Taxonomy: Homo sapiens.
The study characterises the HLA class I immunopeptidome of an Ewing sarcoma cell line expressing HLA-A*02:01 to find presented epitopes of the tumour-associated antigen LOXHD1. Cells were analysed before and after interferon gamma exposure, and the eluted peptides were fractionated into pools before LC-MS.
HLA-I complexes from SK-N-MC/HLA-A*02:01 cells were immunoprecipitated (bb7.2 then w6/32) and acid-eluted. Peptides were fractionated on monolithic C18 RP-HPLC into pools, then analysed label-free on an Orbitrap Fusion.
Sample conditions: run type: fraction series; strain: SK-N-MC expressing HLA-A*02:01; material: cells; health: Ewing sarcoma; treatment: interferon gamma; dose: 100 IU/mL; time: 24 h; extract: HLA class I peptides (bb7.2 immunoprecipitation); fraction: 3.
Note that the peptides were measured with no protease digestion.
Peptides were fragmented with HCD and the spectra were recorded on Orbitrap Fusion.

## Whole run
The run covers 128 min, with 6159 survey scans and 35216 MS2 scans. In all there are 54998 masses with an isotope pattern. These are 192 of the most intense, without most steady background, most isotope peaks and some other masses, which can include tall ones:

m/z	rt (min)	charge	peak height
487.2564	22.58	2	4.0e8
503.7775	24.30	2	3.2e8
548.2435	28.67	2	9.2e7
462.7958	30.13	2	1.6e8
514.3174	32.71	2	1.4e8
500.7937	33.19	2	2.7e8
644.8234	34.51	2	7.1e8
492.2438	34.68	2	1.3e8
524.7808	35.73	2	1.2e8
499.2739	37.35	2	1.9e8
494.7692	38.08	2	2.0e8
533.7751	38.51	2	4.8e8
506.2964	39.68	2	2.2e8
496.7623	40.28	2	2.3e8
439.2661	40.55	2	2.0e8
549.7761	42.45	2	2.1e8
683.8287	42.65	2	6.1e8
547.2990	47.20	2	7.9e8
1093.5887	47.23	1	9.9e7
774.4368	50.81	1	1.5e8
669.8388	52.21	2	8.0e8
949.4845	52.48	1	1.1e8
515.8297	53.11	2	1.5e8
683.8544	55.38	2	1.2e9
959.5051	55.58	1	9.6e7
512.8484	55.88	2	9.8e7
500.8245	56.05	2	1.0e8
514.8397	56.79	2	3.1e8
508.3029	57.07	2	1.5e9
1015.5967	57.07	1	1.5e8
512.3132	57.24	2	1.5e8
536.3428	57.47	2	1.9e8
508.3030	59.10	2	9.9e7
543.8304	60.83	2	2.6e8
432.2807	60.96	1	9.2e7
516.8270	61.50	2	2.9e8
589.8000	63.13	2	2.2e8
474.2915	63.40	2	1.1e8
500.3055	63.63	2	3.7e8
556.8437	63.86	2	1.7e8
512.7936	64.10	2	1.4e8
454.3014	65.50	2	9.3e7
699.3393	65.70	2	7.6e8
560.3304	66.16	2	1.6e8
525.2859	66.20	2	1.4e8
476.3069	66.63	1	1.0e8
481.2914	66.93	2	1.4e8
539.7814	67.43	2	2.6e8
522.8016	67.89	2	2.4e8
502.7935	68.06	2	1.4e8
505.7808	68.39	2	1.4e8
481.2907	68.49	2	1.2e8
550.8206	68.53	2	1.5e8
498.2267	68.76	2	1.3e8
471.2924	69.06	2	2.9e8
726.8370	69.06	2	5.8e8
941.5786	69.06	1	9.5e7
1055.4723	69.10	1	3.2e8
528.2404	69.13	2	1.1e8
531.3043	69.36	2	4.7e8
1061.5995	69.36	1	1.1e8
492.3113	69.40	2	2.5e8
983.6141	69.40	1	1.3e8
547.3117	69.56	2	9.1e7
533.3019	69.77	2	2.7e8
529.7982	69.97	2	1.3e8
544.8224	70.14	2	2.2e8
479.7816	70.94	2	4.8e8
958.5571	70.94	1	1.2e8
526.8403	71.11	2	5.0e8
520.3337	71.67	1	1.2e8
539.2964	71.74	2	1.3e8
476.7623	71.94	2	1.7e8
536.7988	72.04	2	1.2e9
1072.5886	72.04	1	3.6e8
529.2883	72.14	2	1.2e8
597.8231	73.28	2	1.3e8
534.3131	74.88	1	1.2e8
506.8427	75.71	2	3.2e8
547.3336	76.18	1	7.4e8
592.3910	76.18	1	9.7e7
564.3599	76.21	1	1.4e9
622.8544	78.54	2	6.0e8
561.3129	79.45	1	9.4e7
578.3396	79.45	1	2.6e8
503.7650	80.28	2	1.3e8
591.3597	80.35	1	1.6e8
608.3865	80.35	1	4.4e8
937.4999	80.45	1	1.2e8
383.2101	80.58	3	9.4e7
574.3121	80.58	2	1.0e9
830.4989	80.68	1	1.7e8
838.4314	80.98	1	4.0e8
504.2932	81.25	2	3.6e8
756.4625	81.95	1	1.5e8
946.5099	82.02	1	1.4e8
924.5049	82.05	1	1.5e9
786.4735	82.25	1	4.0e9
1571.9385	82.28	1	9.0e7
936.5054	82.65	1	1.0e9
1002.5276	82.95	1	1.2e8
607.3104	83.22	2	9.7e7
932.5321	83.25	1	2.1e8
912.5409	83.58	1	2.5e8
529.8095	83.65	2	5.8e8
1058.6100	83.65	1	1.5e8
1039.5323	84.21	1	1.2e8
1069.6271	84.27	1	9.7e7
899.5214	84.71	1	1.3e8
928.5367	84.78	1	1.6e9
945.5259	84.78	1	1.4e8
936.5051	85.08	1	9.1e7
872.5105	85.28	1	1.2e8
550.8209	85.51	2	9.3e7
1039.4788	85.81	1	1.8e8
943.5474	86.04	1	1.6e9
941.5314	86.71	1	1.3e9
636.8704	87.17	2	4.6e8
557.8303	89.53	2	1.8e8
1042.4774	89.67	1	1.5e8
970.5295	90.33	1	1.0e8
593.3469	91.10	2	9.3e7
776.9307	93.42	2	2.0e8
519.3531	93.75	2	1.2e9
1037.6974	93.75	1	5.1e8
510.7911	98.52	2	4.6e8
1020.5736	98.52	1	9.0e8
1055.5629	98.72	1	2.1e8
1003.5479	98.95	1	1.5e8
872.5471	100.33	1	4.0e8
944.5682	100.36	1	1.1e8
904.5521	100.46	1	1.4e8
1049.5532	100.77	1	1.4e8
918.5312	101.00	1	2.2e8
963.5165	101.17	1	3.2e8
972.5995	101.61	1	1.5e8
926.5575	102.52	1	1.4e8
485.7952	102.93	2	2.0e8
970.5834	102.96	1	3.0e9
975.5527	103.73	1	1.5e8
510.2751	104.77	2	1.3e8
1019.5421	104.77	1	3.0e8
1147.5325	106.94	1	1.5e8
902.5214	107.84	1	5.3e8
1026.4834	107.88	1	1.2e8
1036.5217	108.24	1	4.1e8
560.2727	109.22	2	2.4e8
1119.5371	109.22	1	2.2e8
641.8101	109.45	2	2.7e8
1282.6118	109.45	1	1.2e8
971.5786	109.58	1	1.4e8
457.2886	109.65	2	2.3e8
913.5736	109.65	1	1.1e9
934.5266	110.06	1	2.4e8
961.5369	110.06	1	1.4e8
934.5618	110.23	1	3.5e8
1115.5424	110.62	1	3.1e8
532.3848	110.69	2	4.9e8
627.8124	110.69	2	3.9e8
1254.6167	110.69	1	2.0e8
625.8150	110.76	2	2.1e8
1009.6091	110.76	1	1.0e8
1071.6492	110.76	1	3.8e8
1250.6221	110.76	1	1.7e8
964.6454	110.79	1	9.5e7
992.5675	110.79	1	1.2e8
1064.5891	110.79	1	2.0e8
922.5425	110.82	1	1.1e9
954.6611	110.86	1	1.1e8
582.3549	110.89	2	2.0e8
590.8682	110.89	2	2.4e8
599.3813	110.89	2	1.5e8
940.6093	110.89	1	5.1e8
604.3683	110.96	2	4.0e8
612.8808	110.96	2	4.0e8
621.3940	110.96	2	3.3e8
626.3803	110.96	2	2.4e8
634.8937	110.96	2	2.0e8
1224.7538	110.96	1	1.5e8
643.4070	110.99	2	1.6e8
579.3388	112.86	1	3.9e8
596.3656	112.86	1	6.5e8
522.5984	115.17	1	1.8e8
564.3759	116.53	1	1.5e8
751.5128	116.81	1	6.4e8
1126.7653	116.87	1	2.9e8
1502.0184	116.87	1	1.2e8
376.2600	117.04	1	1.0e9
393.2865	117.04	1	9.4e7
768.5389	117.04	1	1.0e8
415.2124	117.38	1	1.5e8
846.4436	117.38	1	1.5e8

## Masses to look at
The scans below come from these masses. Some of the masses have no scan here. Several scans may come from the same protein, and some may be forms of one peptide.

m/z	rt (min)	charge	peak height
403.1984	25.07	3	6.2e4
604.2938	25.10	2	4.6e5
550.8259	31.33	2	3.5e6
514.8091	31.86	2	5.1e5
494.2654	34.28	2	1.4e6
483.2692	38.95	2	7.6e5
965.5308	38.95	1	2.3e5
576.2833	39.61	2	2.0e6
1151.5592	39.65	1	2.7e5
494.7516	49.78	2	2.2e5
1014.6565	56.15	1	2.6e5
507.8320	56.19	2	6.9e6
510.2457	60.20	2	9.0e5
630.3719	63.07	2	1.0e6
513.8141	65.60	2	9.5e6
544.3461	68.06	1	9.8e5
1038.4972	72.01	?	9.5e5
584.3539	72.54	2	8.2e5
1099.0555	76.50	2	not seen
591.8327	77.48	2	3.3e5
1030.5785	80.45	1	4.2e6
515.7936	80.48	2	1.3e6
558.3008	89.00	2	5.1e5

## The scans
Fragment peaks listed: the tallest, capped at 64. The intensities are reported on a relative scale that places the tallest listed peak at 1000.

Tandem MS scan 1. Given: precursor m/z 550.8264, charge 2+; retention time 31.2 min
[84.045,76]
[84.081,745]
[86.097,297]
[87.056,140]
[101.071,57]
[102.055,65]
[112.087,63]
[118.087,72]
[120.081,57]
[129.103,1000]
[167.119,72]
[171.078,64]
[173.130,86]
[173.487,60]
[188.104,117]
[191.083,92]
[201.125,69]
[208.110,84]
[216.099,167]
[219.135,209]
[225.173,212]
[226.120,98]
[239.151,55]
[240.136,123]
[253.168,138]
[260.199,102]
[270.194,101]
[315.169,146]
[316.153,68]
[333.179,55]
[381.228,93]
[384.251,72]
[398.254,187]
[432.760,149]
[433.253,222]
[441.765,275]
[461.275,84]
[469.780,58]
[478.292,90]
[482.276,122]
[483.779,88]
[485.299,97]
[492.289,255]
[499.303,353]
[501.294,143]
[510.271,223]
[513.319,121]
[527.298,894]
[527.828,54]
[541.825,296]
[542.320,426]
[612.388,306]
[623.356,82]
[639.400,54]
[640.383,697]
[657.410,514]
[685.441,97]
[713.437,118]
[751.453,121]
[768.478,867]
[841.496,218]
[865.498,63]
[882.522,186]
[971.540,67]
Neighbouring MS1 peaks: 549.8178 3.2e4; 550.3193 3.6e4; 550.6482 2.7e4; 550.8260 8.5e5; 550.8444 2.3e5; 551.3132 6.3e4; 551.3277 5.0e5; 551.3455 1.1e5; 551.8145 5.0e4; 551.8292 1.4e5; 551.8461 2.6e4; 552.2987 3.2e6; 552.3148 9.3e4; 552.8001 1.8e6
Putative IDs:
1. RLQEIKNTV | 99%
Protein: Protein FAM193B (FAM193B, Q96PV7)
Labelled peaks:
mz,ion
84.045,imm. E-H2O
84.081,imm. K-NH3
86.097,imm. L/I
87.056,imm. N
101.071,imm. Q
102.055,imm. E
112.087,imm. R-NH3
118.087,y(1)
188.104,internal NT-CO
201.125,y(2)-H2O
216.099,internal NT
219.135,y(2)
253.168,b(2)-NH3
270.194,b(2)
315.169,y(3)-H2O
316.153,y(3)-NH3
333.179,y(3)
381.228,b(3)-NH3
398.254,b(3)
432.760,b(7)-H2O²⁺
433.253,b(7)-NH3²⁺
441.765,b(7)²⁺
461.275,y(4)
483.779,b(8)-NH3²⁺
492.289,b(8)²⁺
499.303,a(4)
510.271,b(4)-NH3
527.298,b(4)
541.825,parent-H2O²⁺
542.320,parent-NH3²⁺
612.388,a(5)
623.356,b(5)-NH3
640.383,b(5)
751.453,b(6)-NH3
768.478,b(6)
865.498,b(7)-NH3
882.522,b(7)

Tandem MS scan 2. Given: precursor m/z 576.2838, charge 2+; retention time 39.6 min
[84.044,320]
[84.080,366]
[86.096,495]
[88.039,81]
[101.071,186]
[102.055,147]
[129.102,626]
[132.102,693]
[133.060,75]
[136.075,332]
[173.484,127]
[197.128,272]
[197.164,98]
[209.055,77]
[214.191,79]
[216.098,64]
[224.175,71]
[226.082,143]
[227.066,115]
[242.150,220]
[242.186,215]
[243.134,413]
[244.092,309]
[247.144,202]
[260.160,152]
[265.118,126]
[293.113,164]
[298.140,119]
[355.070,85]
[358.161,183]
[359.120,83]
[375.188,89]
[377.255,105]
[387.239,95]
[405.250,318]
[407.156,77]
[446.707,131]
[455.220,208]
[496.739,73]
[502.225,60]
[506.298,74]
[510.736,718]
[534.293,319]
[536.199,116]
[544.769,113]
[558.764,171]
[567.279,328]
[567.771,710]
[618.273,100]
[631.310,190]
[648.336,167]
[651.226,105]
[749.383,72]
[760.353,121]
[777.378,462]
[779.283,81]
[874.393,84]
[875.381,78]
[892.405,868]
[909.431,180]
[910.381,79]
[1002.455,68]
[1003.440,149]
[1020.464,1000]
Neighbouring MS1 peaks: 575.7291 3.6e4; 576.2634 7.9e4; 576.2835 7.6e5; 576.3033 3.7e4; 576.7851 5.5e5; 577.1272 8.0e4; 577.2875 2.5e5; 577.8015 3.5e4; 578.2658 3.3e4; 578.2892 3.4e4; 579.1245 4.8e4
Putative IDs:
1. KIYENEDQL | 99%
Protein: Mesoderm induction early response protein 2 (MIER2, Q8N344)
Labelled peaks:
mz,ion
84.044,imm. E-H2O
84.080,imm. K-NH3
86.096,imm. L/I
88.039,imm. D
101.071,imm. Q
102.055,imm. E
132.102,y(1)
136.075,imm. Y
214.191,a(2)
216.098,internal EN-CO
224.175,b(2)-H2O
226.082,internal EN-H2O
242.150,y(2)-H2O
242.186,b(2)
243.134,y(2)-NH3
244.092,internal EN
260.160,y(2)
265.118,internal YE-CO
293.113,internal YE
358.161,y(3)-NH3
359.120,internal NED
375.188,y(3)
377.255,a(3)
387.239,b(3)-H2O
405.250,b(3)
407.156,internal YEN
446.707,b(7)²⁺
502.225,b(8)-NH3²⁺
506.298,a(4)
510.736,b(8)²⁺
534.293,b(4)
536.199,internal YENE
567.279,parent-H2O²⁺
567.771,parent-NH3²⁺
618.273,y(5)
631.310,b(5)-NH3
648.336,b(5)
749.383,a(6)
760.353,b(6)-NH3
777.378,b(6)
874.393,b(7)-H2O
875.381,b(7)-NH3
892.405,b(7)
910.381,y(7)
1002.455,b(8)-H2O
1003.440,b(8)-NH3
1020.464,b(8)

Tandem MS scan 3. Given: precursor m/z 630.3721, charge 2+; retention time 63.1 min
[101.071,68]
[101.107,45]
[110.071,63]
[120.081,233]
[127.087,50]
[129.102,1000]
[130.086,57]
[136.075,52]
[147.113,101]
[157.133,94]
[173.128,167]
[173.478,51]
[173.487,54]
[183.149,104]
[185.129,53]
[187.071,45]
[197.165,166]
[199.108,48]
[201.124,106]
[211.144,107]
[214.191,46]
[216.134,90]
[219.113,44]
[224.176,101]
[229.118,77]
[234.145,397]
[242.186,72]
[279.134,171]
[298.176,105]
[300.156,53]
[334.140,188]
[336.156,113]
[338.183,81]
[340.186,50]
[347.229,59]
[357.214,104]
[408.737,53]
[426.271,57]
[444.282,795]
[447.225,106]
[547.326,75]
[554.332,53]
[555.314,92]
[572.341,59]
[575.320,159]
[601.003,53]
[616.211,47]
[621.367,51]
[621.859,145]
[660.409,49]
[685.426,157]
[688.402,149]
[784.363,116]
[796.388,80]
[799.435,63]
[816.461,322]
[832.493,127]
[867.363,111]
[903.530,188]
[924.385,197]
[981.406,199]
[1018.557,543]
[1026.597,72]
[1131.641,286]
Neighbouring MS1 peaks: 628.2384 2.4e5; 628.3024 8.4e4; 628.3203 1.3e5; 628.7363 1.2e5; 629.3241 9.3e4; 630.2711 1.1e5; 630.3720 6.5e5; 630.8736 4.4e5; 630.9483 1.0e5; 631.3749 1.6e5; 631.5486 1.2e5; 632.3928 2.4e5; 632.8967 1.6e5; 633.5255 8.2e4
Putative IDs:
1. KLDAFLQPLSK | 99%
Protein: DNA mismatch repair protein Mlh1 (MLH1, P40692)
Labelled peaks:
mz,ion
101.071,imm. Q
101.107,a(1)
120.081,imm. F
129.102,y(1)-H2O
130.086,y(1)-NH3
147.113,y(1)
173.128,internal LS-CO
183.149,internal PL-CO
187.071,internal DA
201.124,internal LS
211.144,internal PL
214.191,a(2)
216.134,y(2)-H2O
219.113,internal AF
224.176,b(2)-H2O
229.118,internal LD
234.145,y(2)
242.186,b(2)
298.176,internal PLS
300.156,internal LDA
334.140,internal DAF
340.186,b(3)-NH3
347.229,y(3)
357.214,b(3)
408.737,b(7)²⁺
426.271,y(4)-H2O
444.282,y(4)
447.225,internal LDAF
547.326,a(5)
554.332,y(5)-H2O
555.314,y(5)-NH3
572.341,y(5)
575.320,b(5)
621.367,parent-H2O²⁺
621.859,parent-NH3²⁺
660.409,a(6)
685.426,y(6)
688.402,b(6)
799.435,b(7)-NH3
816.461,b(7)
832.493,y(7)
903.530,y(8)
1018.557,y(9)
1026.597,b(9)
1131.641,y(10)

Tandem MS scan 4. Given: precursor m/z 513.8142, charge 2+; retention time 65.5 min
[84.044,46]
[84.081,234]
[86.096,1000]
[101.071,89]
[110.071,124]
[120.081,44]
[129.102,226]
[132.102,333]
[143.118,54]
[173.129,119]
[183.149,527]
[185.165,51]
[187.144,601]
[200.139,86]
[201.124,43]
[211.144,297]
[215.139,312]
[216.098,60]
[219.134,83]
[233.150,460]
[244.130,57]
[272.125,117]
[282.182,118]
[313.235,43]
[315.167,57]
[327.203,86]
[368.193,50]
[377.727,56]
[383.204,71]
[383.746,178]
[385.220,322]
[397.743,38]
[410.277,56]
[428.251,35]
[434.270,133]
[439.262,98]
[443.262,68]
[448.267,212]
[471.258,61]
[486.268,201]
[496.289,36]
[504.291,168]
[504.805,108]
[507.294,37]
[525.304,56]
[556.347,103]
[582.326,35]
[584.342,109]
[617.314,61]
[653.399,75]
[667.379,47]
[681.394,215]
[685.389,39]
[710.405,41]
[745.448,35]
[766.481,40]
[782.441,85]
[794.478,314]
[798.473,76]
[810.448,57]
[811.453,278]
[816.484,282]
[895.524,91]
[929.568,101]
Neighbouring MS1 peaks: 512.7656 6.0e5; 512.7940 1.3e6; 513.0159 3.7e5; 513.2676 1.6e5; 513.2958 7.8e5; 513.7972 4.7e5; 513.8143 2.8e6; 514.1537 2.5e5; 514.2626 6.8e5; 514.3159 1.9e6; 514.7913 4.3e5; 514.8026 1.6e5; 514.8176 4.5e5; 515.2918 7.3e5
Putative IDs:
1. PLAKDGVLTL | 99%
Protein: Microtubule-associated protein 4 (MAP4, P27816)
Labelled peaks:
mz,ion
84.081,imm. K-NH3
86.096,imm. L/I
132.102,y(1)
183.149,a(2)
200.139,internal AK
211.144,b(2)
215.139,y(2)-H2O
233.150,y(2)
244.130,internal KD
272.125,internal DGV
282.182,b(3)
315.167,internal AKD
397.743,b(8)²⁺
410.277,b(4)
428.251,internal LAKD
439.262,b(9)-H2O²⁺
448.267,b(9)²⁺
504.805,parent-H2O²⁺
507.294,b(5)-H2O
525.304,b(5)
582.326,b(6)
653.399,a(7)
681.394,b(7)
745.448,y(7)
766.481,a(8)
794.478,b(8)
798.473,y(8)-H2O
816.484,y(8)
895.524,b(9)
929.568,y(9)

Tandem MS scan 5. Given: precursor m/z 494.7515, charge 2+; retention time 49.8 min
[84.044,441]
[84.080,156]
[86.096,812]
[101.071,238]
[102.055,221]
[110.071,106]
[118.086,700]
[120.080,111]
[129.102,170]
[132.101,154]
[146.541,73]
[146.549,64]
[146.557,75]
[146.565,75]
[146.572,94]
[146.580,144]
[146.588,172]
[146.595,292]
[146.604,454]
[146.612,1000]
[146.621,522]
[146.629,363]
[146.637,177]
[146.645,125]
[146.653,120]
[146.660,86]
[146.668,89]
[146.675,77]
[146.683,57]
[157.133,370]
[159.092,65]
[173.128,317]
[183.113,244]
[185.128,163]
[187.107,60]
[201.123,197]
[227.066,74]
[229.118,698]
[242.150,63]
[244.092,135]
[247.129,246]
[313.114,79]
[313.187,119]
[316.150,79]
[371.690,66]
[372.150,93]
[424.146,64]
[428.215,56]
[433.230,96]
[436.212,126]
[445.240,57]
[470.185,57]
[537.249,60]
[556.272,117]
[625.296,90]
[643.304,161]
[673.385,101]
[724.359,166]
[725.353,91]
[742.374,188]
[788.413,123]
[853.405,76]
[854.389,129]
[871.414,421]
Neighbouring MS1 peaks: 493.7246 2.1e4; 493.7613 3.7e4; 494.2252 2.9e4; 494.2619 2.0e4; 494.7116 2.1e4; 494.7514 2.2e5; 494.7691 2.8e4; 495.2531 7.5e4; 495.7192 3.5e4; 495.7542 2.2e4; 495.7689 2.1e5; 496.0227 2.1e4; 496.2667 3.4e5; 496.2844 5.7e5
Putative IDs:
1. AIQDQSVEV | 99%
Protein: Pre-mRNA-processing factor 40 homolog A (PRPF40A, O75400)
Labelled peaks:
mz,ion
84.044,imm. E-H2O
86.096,imm. L/I
101.071,imm. Q
102.055,imm. E
118.086,y(1)
157.133,a(2)
185.128,b(2)
229.118,y(2)-H2O
247.129,y(2)
313.187,b(3)
316.150,internal SVE
372.150,internal QDQ
428.215,b(4)
433.230,y(4)
556.272,b(5)
625.296,b(6)-H2O
643.304,b(6)
724.359,b(7)-H2O
725.353,b(7)-NH3
742.374,b(7)
853.405,b(8)-H2O
854.389,b(8)-NH3
871.414,b(8)

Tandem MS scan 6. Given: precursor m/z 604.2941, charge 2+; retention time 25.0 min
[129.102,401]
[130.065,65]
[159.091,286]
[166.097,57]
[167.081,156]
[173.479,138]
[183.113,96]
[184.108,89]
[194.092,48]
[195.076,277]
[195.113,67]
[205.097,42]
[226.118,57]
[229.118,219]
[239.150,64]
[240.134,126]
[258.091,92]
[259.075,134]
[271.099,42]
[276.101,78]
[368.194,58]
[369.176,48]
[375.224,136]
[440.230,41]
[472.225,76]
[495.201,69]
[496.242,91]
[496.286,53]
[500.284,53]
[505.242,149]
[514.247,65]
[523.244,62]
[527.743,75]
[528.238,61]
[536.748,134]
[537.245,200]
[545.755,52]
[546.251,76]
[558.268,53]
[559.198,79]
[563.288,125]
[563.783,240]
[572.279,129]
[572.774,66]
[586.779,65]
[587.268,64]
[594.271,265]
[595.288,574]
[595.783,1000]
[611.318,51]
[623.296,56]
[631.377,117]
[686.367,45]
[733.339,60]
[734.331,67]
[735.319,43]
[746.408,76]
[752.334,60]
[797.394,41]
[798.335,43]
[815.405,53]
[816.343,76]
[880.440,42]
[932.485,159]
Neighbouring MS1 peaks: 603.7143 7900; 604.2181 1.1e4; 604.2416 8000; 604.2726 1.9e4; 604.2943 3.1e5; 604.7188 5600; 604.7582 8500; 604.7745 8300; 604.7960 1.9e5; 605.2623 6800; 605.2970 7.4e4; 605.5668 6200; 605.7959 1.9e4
Putative IDs:
1. QM(+15.99)WDKQKEV | 99%
Protein: Transmembrane emp24 domain-containing protein 4 (TMED4, Q7Z7H5)
Labelled peaks:
mz,ion
159.091,imm. W
229.118,y(2)-H2O
258.091,b(2)-H2O
259.075,b(2)-NH3
276.101,b(2)
375.224,y(3)
472.225,b(7)-H2O²⁺
500.284,internal DKQK
536.748,b(8)-H2O²⁺
537.245,b(8)-NH3²⁺
545.755,b(8)²⁺
558.268,internal WDKQ
559.198,b(4)-H2O
595.288,parent-H2O²⁺
595.783,parent-NH3²⁺
631.377,y(5)
746.408,y(6)
816.343,b(6)-NH3
932.485,y(7)

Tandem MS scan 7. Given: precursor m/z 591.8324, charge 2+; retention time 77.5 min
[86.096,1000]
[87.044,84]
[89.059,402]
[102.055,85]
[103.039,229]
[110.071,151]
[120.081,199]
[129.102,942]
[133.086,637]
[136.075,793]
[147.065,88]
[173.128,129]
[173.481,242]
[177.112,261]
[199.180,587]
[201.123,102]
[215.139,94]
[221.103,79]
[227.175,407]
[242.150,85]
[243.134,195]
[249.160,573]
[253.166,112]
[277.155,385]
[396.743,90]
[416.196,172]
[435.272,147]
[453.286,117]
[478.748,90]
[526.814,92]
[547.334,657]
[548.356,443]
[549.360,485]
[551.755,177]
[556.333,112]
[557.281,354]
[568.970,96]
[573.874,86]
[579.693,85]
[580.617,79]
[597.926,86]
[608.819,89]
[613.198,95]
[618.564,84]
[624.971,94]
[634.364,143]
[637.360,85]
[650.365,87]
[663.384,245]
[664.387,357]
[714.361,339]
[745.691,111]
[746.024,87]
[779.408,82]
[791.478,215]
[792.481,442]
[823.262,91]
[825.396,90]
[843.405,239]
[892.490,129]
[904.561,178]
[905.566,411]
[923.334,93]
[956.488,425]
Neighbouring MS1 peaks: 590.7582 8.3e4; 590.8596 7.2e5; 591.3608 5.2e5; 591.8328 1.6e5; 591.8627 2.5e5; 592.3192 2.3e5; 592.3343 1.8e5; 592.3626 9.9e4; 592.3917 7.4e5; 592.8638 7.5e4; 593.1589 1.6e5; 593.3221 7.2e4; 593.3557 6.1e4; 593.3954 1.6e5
Putative IDs:
1. LLLEGLQHM(+15.99)L | 90%
Protein: Serine/threonine-protein kinase ULK1 (ULK1, O75385)
Labelled peaks:
mz,ion
86.096,imm. L/I
102.055,imm. E
110.071,imm. H
199.180,a(2)
215.139,y(2)-CH4SO
227.175,b(2)
416.196,y(3)
478.748,y(8)²⁺
650.365,y(6)-CH4SO
714.361,y(6)
779.408,y(7)-CH4SO
825.396,y(7)-H2O
843.405,y(7)
892.490,y(8)-CH4SO
956.488,y(8)
Likely also present: YLIKDIRFL [z=2] - b(2) 277.155, y(3) 435.272, y(4) 548.356, y(5) 663.384, y(6) 791.478, y(7) 904.561

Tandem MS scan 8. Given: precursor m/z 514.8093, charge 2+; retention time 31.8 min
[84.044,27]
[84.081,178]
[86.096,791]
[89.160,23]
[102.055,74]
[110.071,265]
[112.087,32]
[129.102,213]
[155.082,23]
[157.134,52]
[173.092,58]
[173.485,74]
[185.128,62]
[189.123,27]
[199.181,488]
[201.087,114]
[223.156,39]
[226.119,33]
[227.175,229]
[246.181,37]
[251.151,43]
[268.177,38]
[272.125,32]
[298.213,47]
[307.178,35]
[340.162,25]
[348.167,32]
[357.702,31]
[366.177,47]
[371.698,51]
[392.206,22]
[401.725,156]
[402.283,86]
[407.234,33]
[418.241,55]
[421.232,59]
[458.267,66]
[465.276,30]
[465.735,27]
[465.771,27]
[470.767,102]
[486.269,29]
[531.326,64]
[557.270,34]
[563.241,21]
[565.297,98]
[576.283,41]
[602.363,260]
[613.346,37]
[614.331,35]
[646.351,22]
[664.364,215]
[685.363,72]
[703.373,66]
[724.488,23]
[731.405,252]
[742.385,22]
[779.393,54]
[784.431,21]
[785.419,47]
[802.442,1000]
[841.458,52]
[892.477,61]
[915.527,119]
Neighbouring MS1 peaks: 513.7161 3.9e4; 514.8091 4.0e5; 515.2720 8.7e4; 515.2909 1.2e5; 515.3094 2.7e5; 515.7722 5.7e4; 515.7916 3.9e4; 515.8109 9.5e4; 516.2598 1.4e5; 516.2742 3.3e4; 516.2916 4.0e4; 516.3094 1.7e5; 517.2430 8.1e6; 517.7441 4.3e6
Putative IDs:
1. LLAEAERKV | 99%
Protein: Alpha-soluble NSF attachment protein (NAPA, P54920)
Labelled peaks:
mz,ion
84.044,imm. E-H2O
84.081,imm. K-NH3
86.096,imm. L/I
102.055,imm. E
112.087,imm. R-NH3
157.134,internal LA-CO
173.092,internal AE-CO
185.128,internal LA
199.181,a(2)
201.087,internal AE
227.175,b(2)
246.181,y(2)
272.125,internal AEA
298.213,b(3)
401.725,y(7)²⁺
402.283,y(3)
458.267,y(8)²⁺
531.326,y(4)
602.363,y(5)
731.405,y(6)
784.431,y(7)-H2O
785.419,y(7)-NH3
802.442,y(7)
915.527,y(8)

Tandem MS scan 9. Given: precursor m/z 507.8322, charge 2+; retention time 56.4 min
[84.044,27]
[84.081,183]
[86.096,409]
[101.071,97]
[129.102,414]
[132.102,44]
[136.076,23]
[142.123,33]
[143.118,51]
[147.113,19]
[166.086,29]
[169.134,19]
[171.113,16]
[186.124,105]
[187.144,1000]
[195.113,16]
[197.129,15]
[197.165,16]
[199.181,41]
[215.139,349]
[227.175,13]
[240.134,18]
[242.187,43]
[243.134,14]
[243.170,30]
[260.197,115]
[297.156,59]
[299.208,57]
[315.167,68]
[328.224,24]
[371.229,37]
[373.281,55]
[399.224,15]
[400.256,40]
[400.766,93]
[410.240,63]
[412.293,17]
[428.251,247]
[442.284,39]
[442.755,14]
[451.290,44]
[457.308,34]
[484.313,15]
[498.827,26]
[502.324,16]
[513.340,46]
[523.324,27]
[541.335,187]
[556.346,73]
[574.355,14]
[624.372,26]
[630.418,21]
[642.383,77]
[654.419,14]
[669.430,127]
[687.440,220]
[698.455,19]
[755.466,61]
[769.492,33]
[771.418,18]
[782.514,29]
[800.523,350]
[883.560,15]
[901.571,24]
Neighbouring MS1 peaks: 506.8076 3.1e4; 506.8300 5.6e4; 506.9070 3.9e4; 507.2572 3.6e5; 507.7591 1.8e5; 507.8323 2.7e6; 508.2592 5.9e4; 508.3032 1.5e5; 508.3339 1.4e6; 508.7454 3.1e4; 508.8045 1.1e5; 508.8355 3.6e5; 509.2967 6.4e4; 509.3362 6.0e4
Putative IDs:
1. TLLGKEIKI | 99%
Protein: Serine/threonine-protein kinase ULK1 (ULK1, O75385)
Labelled peaks:
mz,ion
84.044,imm. E-H2O
84.081,imm. K-NH3
86.096,imm. L/I
132.102,y(1)
143.118,internal LG-CO
171.113,internal LG
186.124,internal GK
187.144,a(2)
197.129,b(2)-H2O
199.181,internal LL-CO
215.139,b(2)
227.175,internal LL
242.187,y(2)-H2O
243.134,internal EI
243.170,y(2)-NH3
260.197,y(2)
297.156,internal GKE-H2O
299.208,internal LGK
315.167,internal GKE
328.224,b(3)
371.229,internal KEI
373.281,y(3)
400.766,y(7)²⁺
412.293,internal LLGK
428.251,internal LGKE
442.284,b(8)²⁺
457.308,y(8)²⁺
484.313,y(4)-H2O
498.827,parent-H2O²⁺
502.324,y(4)
513.340,b(5)
624.372,b(6)-H2O
630.418,y(5)
642.383,b(6)
669.430,y(6)-H2O
687.440,y(6)
755.466,b(7)
782.514,y(7)-H2O
800.523,y(7)
883.560,b(8)

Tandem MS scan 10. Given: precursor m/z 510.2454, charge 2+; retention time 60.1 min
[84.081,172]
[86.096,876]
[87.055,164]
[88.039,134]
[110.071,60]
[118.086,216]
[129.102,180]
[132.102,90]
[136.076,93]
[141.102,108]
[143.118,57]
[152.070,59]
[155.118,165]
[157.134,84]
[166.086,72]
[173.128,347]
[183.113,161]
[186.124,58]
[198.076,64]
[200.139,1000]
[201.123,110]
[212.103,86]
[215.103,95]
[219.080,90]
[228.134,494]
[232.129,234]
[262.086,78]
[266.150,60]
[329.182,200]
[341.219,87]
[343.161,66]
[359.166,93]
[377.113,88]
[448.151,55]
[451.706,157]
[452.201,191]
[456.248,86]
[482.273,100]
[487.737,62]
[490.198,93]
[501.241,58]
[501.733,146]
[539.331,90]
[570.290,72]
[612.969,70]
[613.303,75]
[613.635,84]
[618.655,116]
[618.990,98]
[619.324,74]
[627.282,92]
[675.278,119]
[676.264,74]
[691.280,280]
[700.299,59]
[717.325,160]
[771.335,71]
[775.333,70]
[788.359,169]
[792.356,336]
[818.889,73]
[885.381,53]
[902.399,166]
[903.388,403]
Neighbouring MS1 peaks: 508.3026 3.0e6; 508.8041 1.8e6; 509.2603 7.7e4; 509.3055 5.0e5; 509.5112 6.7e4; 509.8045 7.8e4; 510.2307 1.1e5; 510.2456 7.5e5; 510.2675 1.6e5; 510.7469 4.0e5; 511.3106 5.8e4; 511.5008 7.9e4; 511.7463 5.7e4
Putative IDs:
1. NILDNM(+15.99)ANV | 99%
Protein: Pre-mRNA-processing factor 40 homolog A (PRPF40A, O75400)
Labelled peaks:
mz,ion
86.096,imm. L/I
87.055,a(1)
88.039,imm. D
118.086,y(1)
200.139,a(2)
215.103,y(2)-NH3
219.080,internal M(+15.99)A
228.134,b(2)
232.129,y(2)
262.086,internal NM(+15.99)
341.219,b(3)
343.161,internal LDN
377.113,internal DNM(+15.99)
448.151,internal DNM(+15.99)A
456.248,b(4)
490.198,internal LDNM(+15.99)
501.241,parent-H2O²⁺
501.733,parent-NH3²⁺
570.290,b(5)
700.299,b(6)-NH3
717.325,b(6)
771.335,b(7)-NH3
775.333,y(7)-NH3
788.359,b(7)
792.356,y(7)
885.381,b(8)-NH3
902.399,b(8)

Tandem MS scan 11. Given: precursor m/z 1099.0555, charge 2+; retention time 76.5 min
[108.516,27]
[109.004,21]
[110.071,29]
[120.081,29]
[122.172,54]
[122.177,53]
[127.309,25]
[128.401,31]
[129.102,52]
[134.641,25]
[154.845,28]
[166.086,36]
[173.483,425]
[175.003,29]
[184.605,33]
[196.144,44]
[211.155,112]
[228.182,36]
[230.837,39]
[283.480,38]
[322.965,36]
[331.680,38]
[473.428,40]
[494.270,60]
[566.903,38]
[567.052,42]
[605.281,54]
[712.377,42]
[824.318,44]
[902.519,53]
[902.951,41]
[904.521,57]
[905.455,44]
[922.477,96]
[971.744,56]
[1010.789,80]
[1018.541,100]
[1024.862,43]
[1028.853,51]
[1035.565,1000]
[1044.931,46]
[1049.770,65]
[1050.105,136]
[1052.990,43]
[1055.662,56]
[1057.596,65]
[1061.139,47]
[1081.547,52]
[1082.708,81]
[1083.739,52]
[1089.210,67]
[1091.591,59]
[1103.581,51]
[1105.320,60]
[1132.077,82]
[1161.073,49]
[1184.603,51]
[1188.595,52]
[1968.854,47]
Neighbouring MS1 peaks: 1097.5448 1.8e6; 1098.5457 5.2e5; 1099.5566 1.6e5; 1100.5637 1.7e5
Putative IDs: not identified

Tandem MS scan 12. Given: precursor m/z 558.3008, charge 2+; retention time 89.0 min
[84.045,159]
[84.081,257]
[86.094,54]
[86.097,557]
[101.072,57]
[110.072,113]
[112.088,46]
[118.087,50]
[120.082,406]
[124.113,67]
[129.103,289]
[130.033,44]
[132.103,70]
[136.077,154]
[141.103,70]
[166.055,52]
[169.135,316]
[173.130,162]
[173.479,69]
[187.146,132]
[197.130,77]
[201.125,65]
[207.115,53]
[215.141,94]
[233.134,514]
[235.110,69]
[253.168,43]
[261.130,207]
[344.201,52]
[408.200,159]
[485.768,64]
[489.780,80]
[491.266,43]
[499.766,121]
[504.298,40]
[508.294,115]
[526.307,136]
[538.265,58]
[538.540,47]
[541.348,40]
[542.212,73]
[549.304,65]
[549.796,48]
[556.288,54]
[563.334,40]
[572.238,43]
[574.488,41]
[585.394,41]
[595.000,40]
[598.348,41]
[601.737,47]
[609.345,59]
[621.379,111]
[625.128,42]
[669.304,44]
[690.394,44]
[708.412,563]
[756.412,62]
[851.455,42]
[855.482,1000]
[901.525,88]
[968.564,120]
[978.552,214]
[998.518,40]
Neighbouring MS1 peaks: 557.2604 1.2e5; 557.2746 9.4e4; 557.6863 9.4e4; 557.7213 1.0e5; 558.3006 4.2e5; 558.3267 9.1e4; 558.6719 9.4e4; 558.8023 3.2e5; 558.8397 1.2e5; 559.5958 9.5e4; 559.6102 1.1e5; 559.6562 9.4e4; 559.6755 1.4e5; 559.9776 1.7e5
Putative IDs:
1. M(+15.99)LFSIRSFV | 99%
Protein: Trafficking protein particle complex subunit 1 (TRAPPC1, Q9Y5R8)
Labelled peaks:
mz,ion
86.097,imm. L/I
112.088,imm. R-NH3
118.087,y(1)
120.082,imm. F
173.130,internal SI-CO
197.130,b(2)-CH4SO
201.125,internal SI
207.115,internal FS-CO
233.134,a(2)
235.110,internal FS
261.130,b(2)
344.201,b(3)-CH4SO
408.200,b(3)
491.266,y(4)-NH3
499.766,b(8)²⁺
504.298,internal FSIR
508.294,y(4)
526.307,parent-CH4SO²⁺
549.304,parent-H2O²⁺
549.796,parent-NH3²⁺
621.379,y(5)
690.394,y(6)-H2O
708.412,y(6)
851.455,b(7)
855.482,y(7)
968.564,y(8)
998.518,b(8)

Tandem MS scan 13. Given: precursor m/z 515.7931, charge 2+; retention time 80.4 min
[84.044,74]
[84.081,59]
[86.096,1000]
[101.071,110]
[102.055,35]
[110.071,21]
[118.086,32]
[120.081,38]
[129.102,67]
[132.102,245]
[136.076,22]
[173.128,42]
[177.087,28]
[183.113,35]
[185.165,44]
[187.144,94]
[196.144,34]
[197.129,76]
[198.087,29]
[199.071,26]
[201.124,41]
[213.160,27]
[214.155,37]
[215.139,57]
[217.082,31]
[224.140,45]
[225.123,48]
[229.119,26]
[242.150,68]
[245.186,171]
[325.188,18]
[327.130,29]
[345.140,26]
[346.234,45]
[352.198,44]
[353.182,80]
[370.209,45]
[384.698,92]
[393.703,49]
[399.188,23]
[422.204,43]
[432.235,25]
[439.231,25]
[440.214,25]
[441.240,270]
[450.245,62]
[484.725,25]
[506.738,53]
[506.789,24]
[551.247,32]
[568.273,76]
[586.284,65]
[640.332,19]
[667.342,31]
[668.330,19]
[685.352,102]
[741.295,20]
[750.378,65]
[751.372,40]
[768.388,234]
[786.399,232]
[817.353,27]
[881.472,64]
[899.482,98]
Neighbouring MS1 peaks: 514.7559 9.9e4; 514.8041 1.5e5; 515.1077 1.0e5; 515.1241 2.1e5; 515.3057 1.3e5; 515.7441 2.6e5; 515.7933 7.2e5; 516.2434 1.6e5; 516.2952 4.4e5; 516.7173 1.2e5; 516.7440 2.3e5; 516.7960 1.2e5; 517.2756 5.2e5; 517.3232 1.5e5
Putative IDs:
1. QLQSEVTLL | 99%
Protein: Cyclic AMP-dependent transcription factor ATF-2 (ATF2, P15336)
Labelled peaks:
mz,ion
84.044,imm. E-H2O
86.096,imm. L/I
101.071,a(1)
102.055,imm. E
132.102,y(1)
173.128,internal VT-CO
183.113,internal VT-H2O
187.144,internal TL-CO
197.129,internal TL-H2O
199.071,internal SE-H2O
201.124,internal VT
214.155,a(2)
215.139,internal TL
217.082,internal SE
224.140,b(2)-H2O
225.123,b(2)-NH3
229.119,internal EV
242.150,b(2)
245.186,y(2)
327.130,internal QSE-H2O
345.140,internal QSE
346.234,y(3)
352.198,b(3)-H2O
353.182,b(3)-NH3
370.209,b(3)
439.231,b(4)-H2O
440.214,b(4)-NH3
506.789,parent-H2O²⁺
568.273,b(5)-H2O
586.284,b(5)
667.342,b(6)-H2O
668.330,b(6)-NH3
685.352,b(6)
768.388,b(7)-H2O
786.399,b(7)
881.472,b(8)-H2O
899.482,b(8)

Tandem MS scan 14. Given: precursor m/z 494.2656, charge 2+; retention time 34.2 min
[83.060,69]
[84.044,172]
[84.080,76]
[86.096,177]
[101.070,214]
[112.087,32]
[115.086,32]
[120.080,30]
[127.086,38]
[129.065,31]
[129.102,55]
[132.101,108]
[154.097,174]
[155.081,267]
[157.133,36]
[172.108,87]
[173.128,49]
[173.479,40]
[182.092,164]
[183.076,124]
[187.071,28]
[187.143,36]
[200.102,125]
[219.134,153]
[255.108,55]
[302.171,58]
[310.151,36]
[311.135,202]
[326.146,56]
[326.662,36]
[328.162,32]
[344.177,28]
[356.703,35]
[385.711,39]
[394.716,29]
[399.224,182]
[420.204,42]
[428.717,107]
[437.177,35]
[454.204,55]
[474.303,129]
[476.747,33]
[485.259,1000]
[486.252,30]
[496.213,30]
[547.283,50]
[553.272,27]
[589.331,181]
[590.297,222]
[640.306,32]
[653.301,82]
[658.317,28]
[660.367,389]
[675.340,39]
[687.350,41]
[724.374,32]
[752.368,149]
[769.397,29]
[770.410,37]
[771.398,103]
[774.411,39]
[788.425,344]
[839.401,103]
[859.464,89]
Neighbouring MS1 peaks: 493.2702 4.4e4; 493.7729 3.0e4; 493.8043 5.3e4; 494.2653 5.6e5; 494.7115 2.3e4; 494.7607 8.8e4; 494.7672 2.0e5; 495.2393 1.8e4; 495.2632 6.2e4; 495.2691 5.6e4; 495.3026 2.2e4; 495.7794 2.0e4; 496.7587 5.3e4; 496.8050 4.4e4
Putative IDs:
1. QAQADRVSL | 99%
Protein: HLA class I histocompatibility antigen, C alpha chain (HLA-C, P10321)
Labelled peaks:
mz,ion
84.044,imm. Q-NH3
86.096,imm. L/I
101.070,a(1)
112.087,imm. R-NH3
132.101,y(1)
172.108,a(2)
182.092,b(2)-H2O
183.076,b(2)-NH3
187.071,internal AD
200.102,b(2)
219.134,y(2)
310.151,b(3)-H2O
311.135,b(3)-NH3
326.662,b(6)-H2O²⁺
328.162,b(3)
385.711,y(7)-H2O²⁺
394.716,y(7)²⁺
420.204,b(8)-NH3²⁺
428.717,b(8)²⁺
474.303,y(4)
485.259,parent-H2O²⁺
496.213,b(5)-H2O
589.331,y(5)
653.301,b(6)-NH3
660.367,y(6)
752.368,b(7)-NH3
769.397,b(7)
770.410,y(7)-H2O
771.398,y(7)-NH3
788.425,y(7)
839.401,b(8)-NH3
859.464,y(8)

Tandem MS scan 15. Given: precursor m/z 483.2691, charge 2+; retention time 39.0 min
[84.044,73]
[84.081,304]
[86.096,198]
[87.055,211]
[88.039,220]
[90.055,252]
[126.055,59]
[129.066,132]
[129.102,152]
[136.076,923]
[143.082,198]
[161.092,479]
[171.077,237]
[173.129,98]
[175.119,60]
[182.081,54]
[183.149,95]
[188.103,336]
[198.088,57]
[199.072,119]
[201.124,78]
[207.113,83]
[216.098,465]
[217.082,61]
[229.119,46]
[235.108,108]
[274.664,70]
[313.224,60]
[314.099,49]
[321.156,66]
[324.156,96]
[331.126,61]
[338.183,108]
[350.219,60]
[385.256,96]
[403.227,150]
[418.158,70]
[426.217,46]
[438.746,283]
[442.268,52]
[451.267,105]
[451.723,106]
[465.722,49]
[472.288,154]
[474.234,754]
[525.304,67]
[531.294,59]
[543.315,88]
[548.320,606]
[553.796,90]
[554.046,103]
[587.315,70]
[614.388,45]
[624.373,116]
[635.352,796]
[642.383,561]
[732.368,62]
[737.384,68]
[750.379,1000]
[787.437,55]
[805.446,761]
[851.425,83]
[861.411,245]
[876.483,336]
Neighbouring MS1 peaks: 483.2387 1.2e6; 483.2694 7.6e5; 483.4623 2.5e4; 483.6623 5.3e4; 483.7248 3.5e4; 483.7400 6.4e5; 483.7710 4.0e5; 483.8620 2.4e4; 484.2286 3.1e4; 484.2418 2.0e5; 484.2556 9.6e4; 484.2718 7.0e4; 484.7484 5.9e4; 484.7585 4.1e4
Putative IDs:
1. KAIETVYAA | 99%
Protein: DNA mismatch repair protein Mlh1 (MLH1, P40692)
Labelled peaks:
mz,ion
84.044,imm. E-H2O
84.081,imm. K-NH3
86.096,imm. L/I
90.055,y(1)
136.076,imm. Y
143.082,y(2)-H2O
161.092,y(2)
313.224,b(3)
324.156,y(3)
403.227,b(7)²⁺
438.746,b(8)²⁺
442.268,b(4)
525.304,b(5)-H2O
543.315,b(5)
614.388,a(6)
624.373,b(6)-H2O
642.383,b(6)
787.437,b(7)-H2O
805.446,b(7)
876.483,b(8)

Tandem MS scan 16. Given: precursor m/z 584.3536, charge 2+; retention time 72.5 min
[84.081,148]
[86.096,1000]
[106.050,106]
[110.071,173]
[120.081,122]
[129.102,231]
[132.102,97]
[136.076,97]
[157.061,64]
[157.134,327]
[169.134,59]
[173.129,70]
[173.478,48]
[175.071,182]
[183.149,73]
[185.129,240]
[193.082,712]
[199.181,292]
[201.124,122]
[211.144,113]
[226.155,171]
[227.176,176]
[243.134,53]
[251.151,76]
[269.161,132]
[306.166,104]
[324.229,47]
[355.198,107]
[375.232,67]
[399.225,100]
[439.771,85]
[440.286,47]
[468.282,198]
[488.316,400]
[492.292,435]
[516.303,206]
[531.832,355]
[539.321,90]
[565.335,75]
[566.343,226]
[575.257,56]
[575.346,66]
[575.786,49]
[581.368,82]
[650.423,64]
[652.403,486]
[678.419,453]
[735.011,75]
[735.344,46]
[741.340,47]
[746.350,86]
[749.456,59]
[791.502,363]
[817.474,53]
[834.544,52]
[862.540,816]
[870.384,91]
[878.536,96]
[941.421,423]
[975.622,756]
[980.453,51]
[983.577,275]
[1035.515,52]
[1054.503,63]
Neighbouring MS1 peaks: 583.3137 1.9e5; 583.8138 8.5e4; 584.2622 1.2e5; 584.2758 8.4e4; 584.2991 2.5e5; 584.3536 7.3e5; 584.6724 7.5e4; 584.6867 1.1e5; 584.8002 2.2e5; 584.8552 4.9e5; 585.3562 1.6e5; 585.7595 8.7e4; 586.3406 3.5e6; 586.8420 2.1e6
Putative IDs:
1. ALPKELPLISS | 98%
Protein: Mesoderm induction early response protein 2 (MIER2, Q8N344)
Labelled peaks:
mz,ion
84.081,imm. K-NH3
86.096,imm. L/I
106.050,y(1)
157.134,a(2)
173.129,internal IS-CO
175.071,y(2)-H2O
183.149,internal LP-CO
185.129,b(2)
193.082,y(2)
201.124,internal IS
211.144,internal LP
226.155,internal PK
243.134,internal EL
306.166,y(3)
324.229,internal LPL
355.198,internal PKE
375.232,b(7)²⁺
468.282,internal LPKE
488.316,b(9)²⁺
492.292,y(9)²⁺
516.303,y(5)
531.832,b(10)²⁺
539.321,b(5)
565.335,internal PKELP
575.346,parent-H2O²⁺
652.403,b(6)
678.419,internal PKELPL
749.456,b(7)
834.544,a(8)
862.540,b(8)
975.622,b(9)
983.577,y(9)
Likely also present: LLAEDDELHL [z=2] - y(1) 132.102, b(2) 227.176, y(2) 269.161, y(6) 741.340, y(7) 870.384, y(8) 941.421, y(9) 1054.503

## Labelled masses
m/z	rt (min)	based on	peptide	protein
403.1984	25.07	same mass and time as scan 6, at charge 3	QM(+15.99)WDKQKEV	TMED4
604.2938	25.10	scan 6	QM(+15.99)WDKQKEV	TMED4
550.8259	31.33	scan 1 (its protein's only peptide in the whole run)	RLQEIKNTV	FAM193B (rests on one peptide)
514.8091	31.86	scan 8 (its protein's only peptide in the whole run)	LLAEAERKV	NAPA (rests on one peptide)
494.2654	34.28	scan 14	QAQADRVSL	HLA-C
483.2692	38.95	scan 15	KAIETVYAA	MLH1
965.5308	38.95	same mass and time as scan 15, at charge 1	KAIETVYAA	MLH1
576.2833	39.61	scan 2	KIYENEDQL	MIER2
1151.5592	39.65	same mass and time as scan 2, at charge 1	KIYENEDQL	MIER2
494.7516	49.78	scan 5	AIQDQSVEV	PRPF40A
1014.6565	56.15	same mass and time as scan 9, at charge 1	TLLGKEIKI	ULK1
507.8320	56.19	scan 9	TLLGKEIKI	ULK1
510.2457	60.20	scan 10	NILDNM(+15.99)ANV	PRPF40A
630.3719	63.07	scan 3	KLDAFLQPLSK	MLH1
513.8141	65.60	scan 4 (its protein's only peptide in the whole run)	PLAKDGVLTL	MAP4 (rests on one peptide)
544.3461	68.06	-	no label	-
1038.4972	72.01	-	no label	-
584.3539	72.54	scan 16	ALPKELPLISS	MIER2
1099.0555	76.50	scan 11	no label	-
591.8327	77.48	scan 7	LLLEGLQHM(+15.99)L	ULK1
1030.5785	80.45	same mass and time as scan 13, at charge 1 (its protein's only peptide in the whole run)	QLQSEVTLL	ATF2 (rests on one peptide)
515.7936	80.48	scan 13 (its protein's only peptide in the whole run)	QLQSEVTLL	ATF2 (rests on one peptide)
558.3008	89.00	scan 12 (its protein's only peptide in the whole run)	M(+15.99)LFSIRSFV	TRAPPC1 (rests on one peptide)

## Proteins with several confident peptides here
- Scans 2 and 16: 2 peptides of Mesoderm induction early response protein 2 (MIER2, Q8N344). These scans cover residues 218-226 and 475-485 of its 545 residues.
- Scans 3 and 15: 2 peptides of DNA mismatch repair protein Mlh1 (MLH1, P40692). These scans cover residues 274-282 and 392-402 of its 756 residues.
- Scans 5 and 10: 2 peptides of Pre-mRNA-processing factor 40 homolog A (PRPF40A, O75400). These scans cover residues 347-355 and 536-544 of its 957 residues.
- Scans 7 and 9: 2 peptides of Serine/threonine-protein kinase ULK1 (ULK1, O75385). These scans cover residues 58-66 and 1012-1021 of its 1050 residues.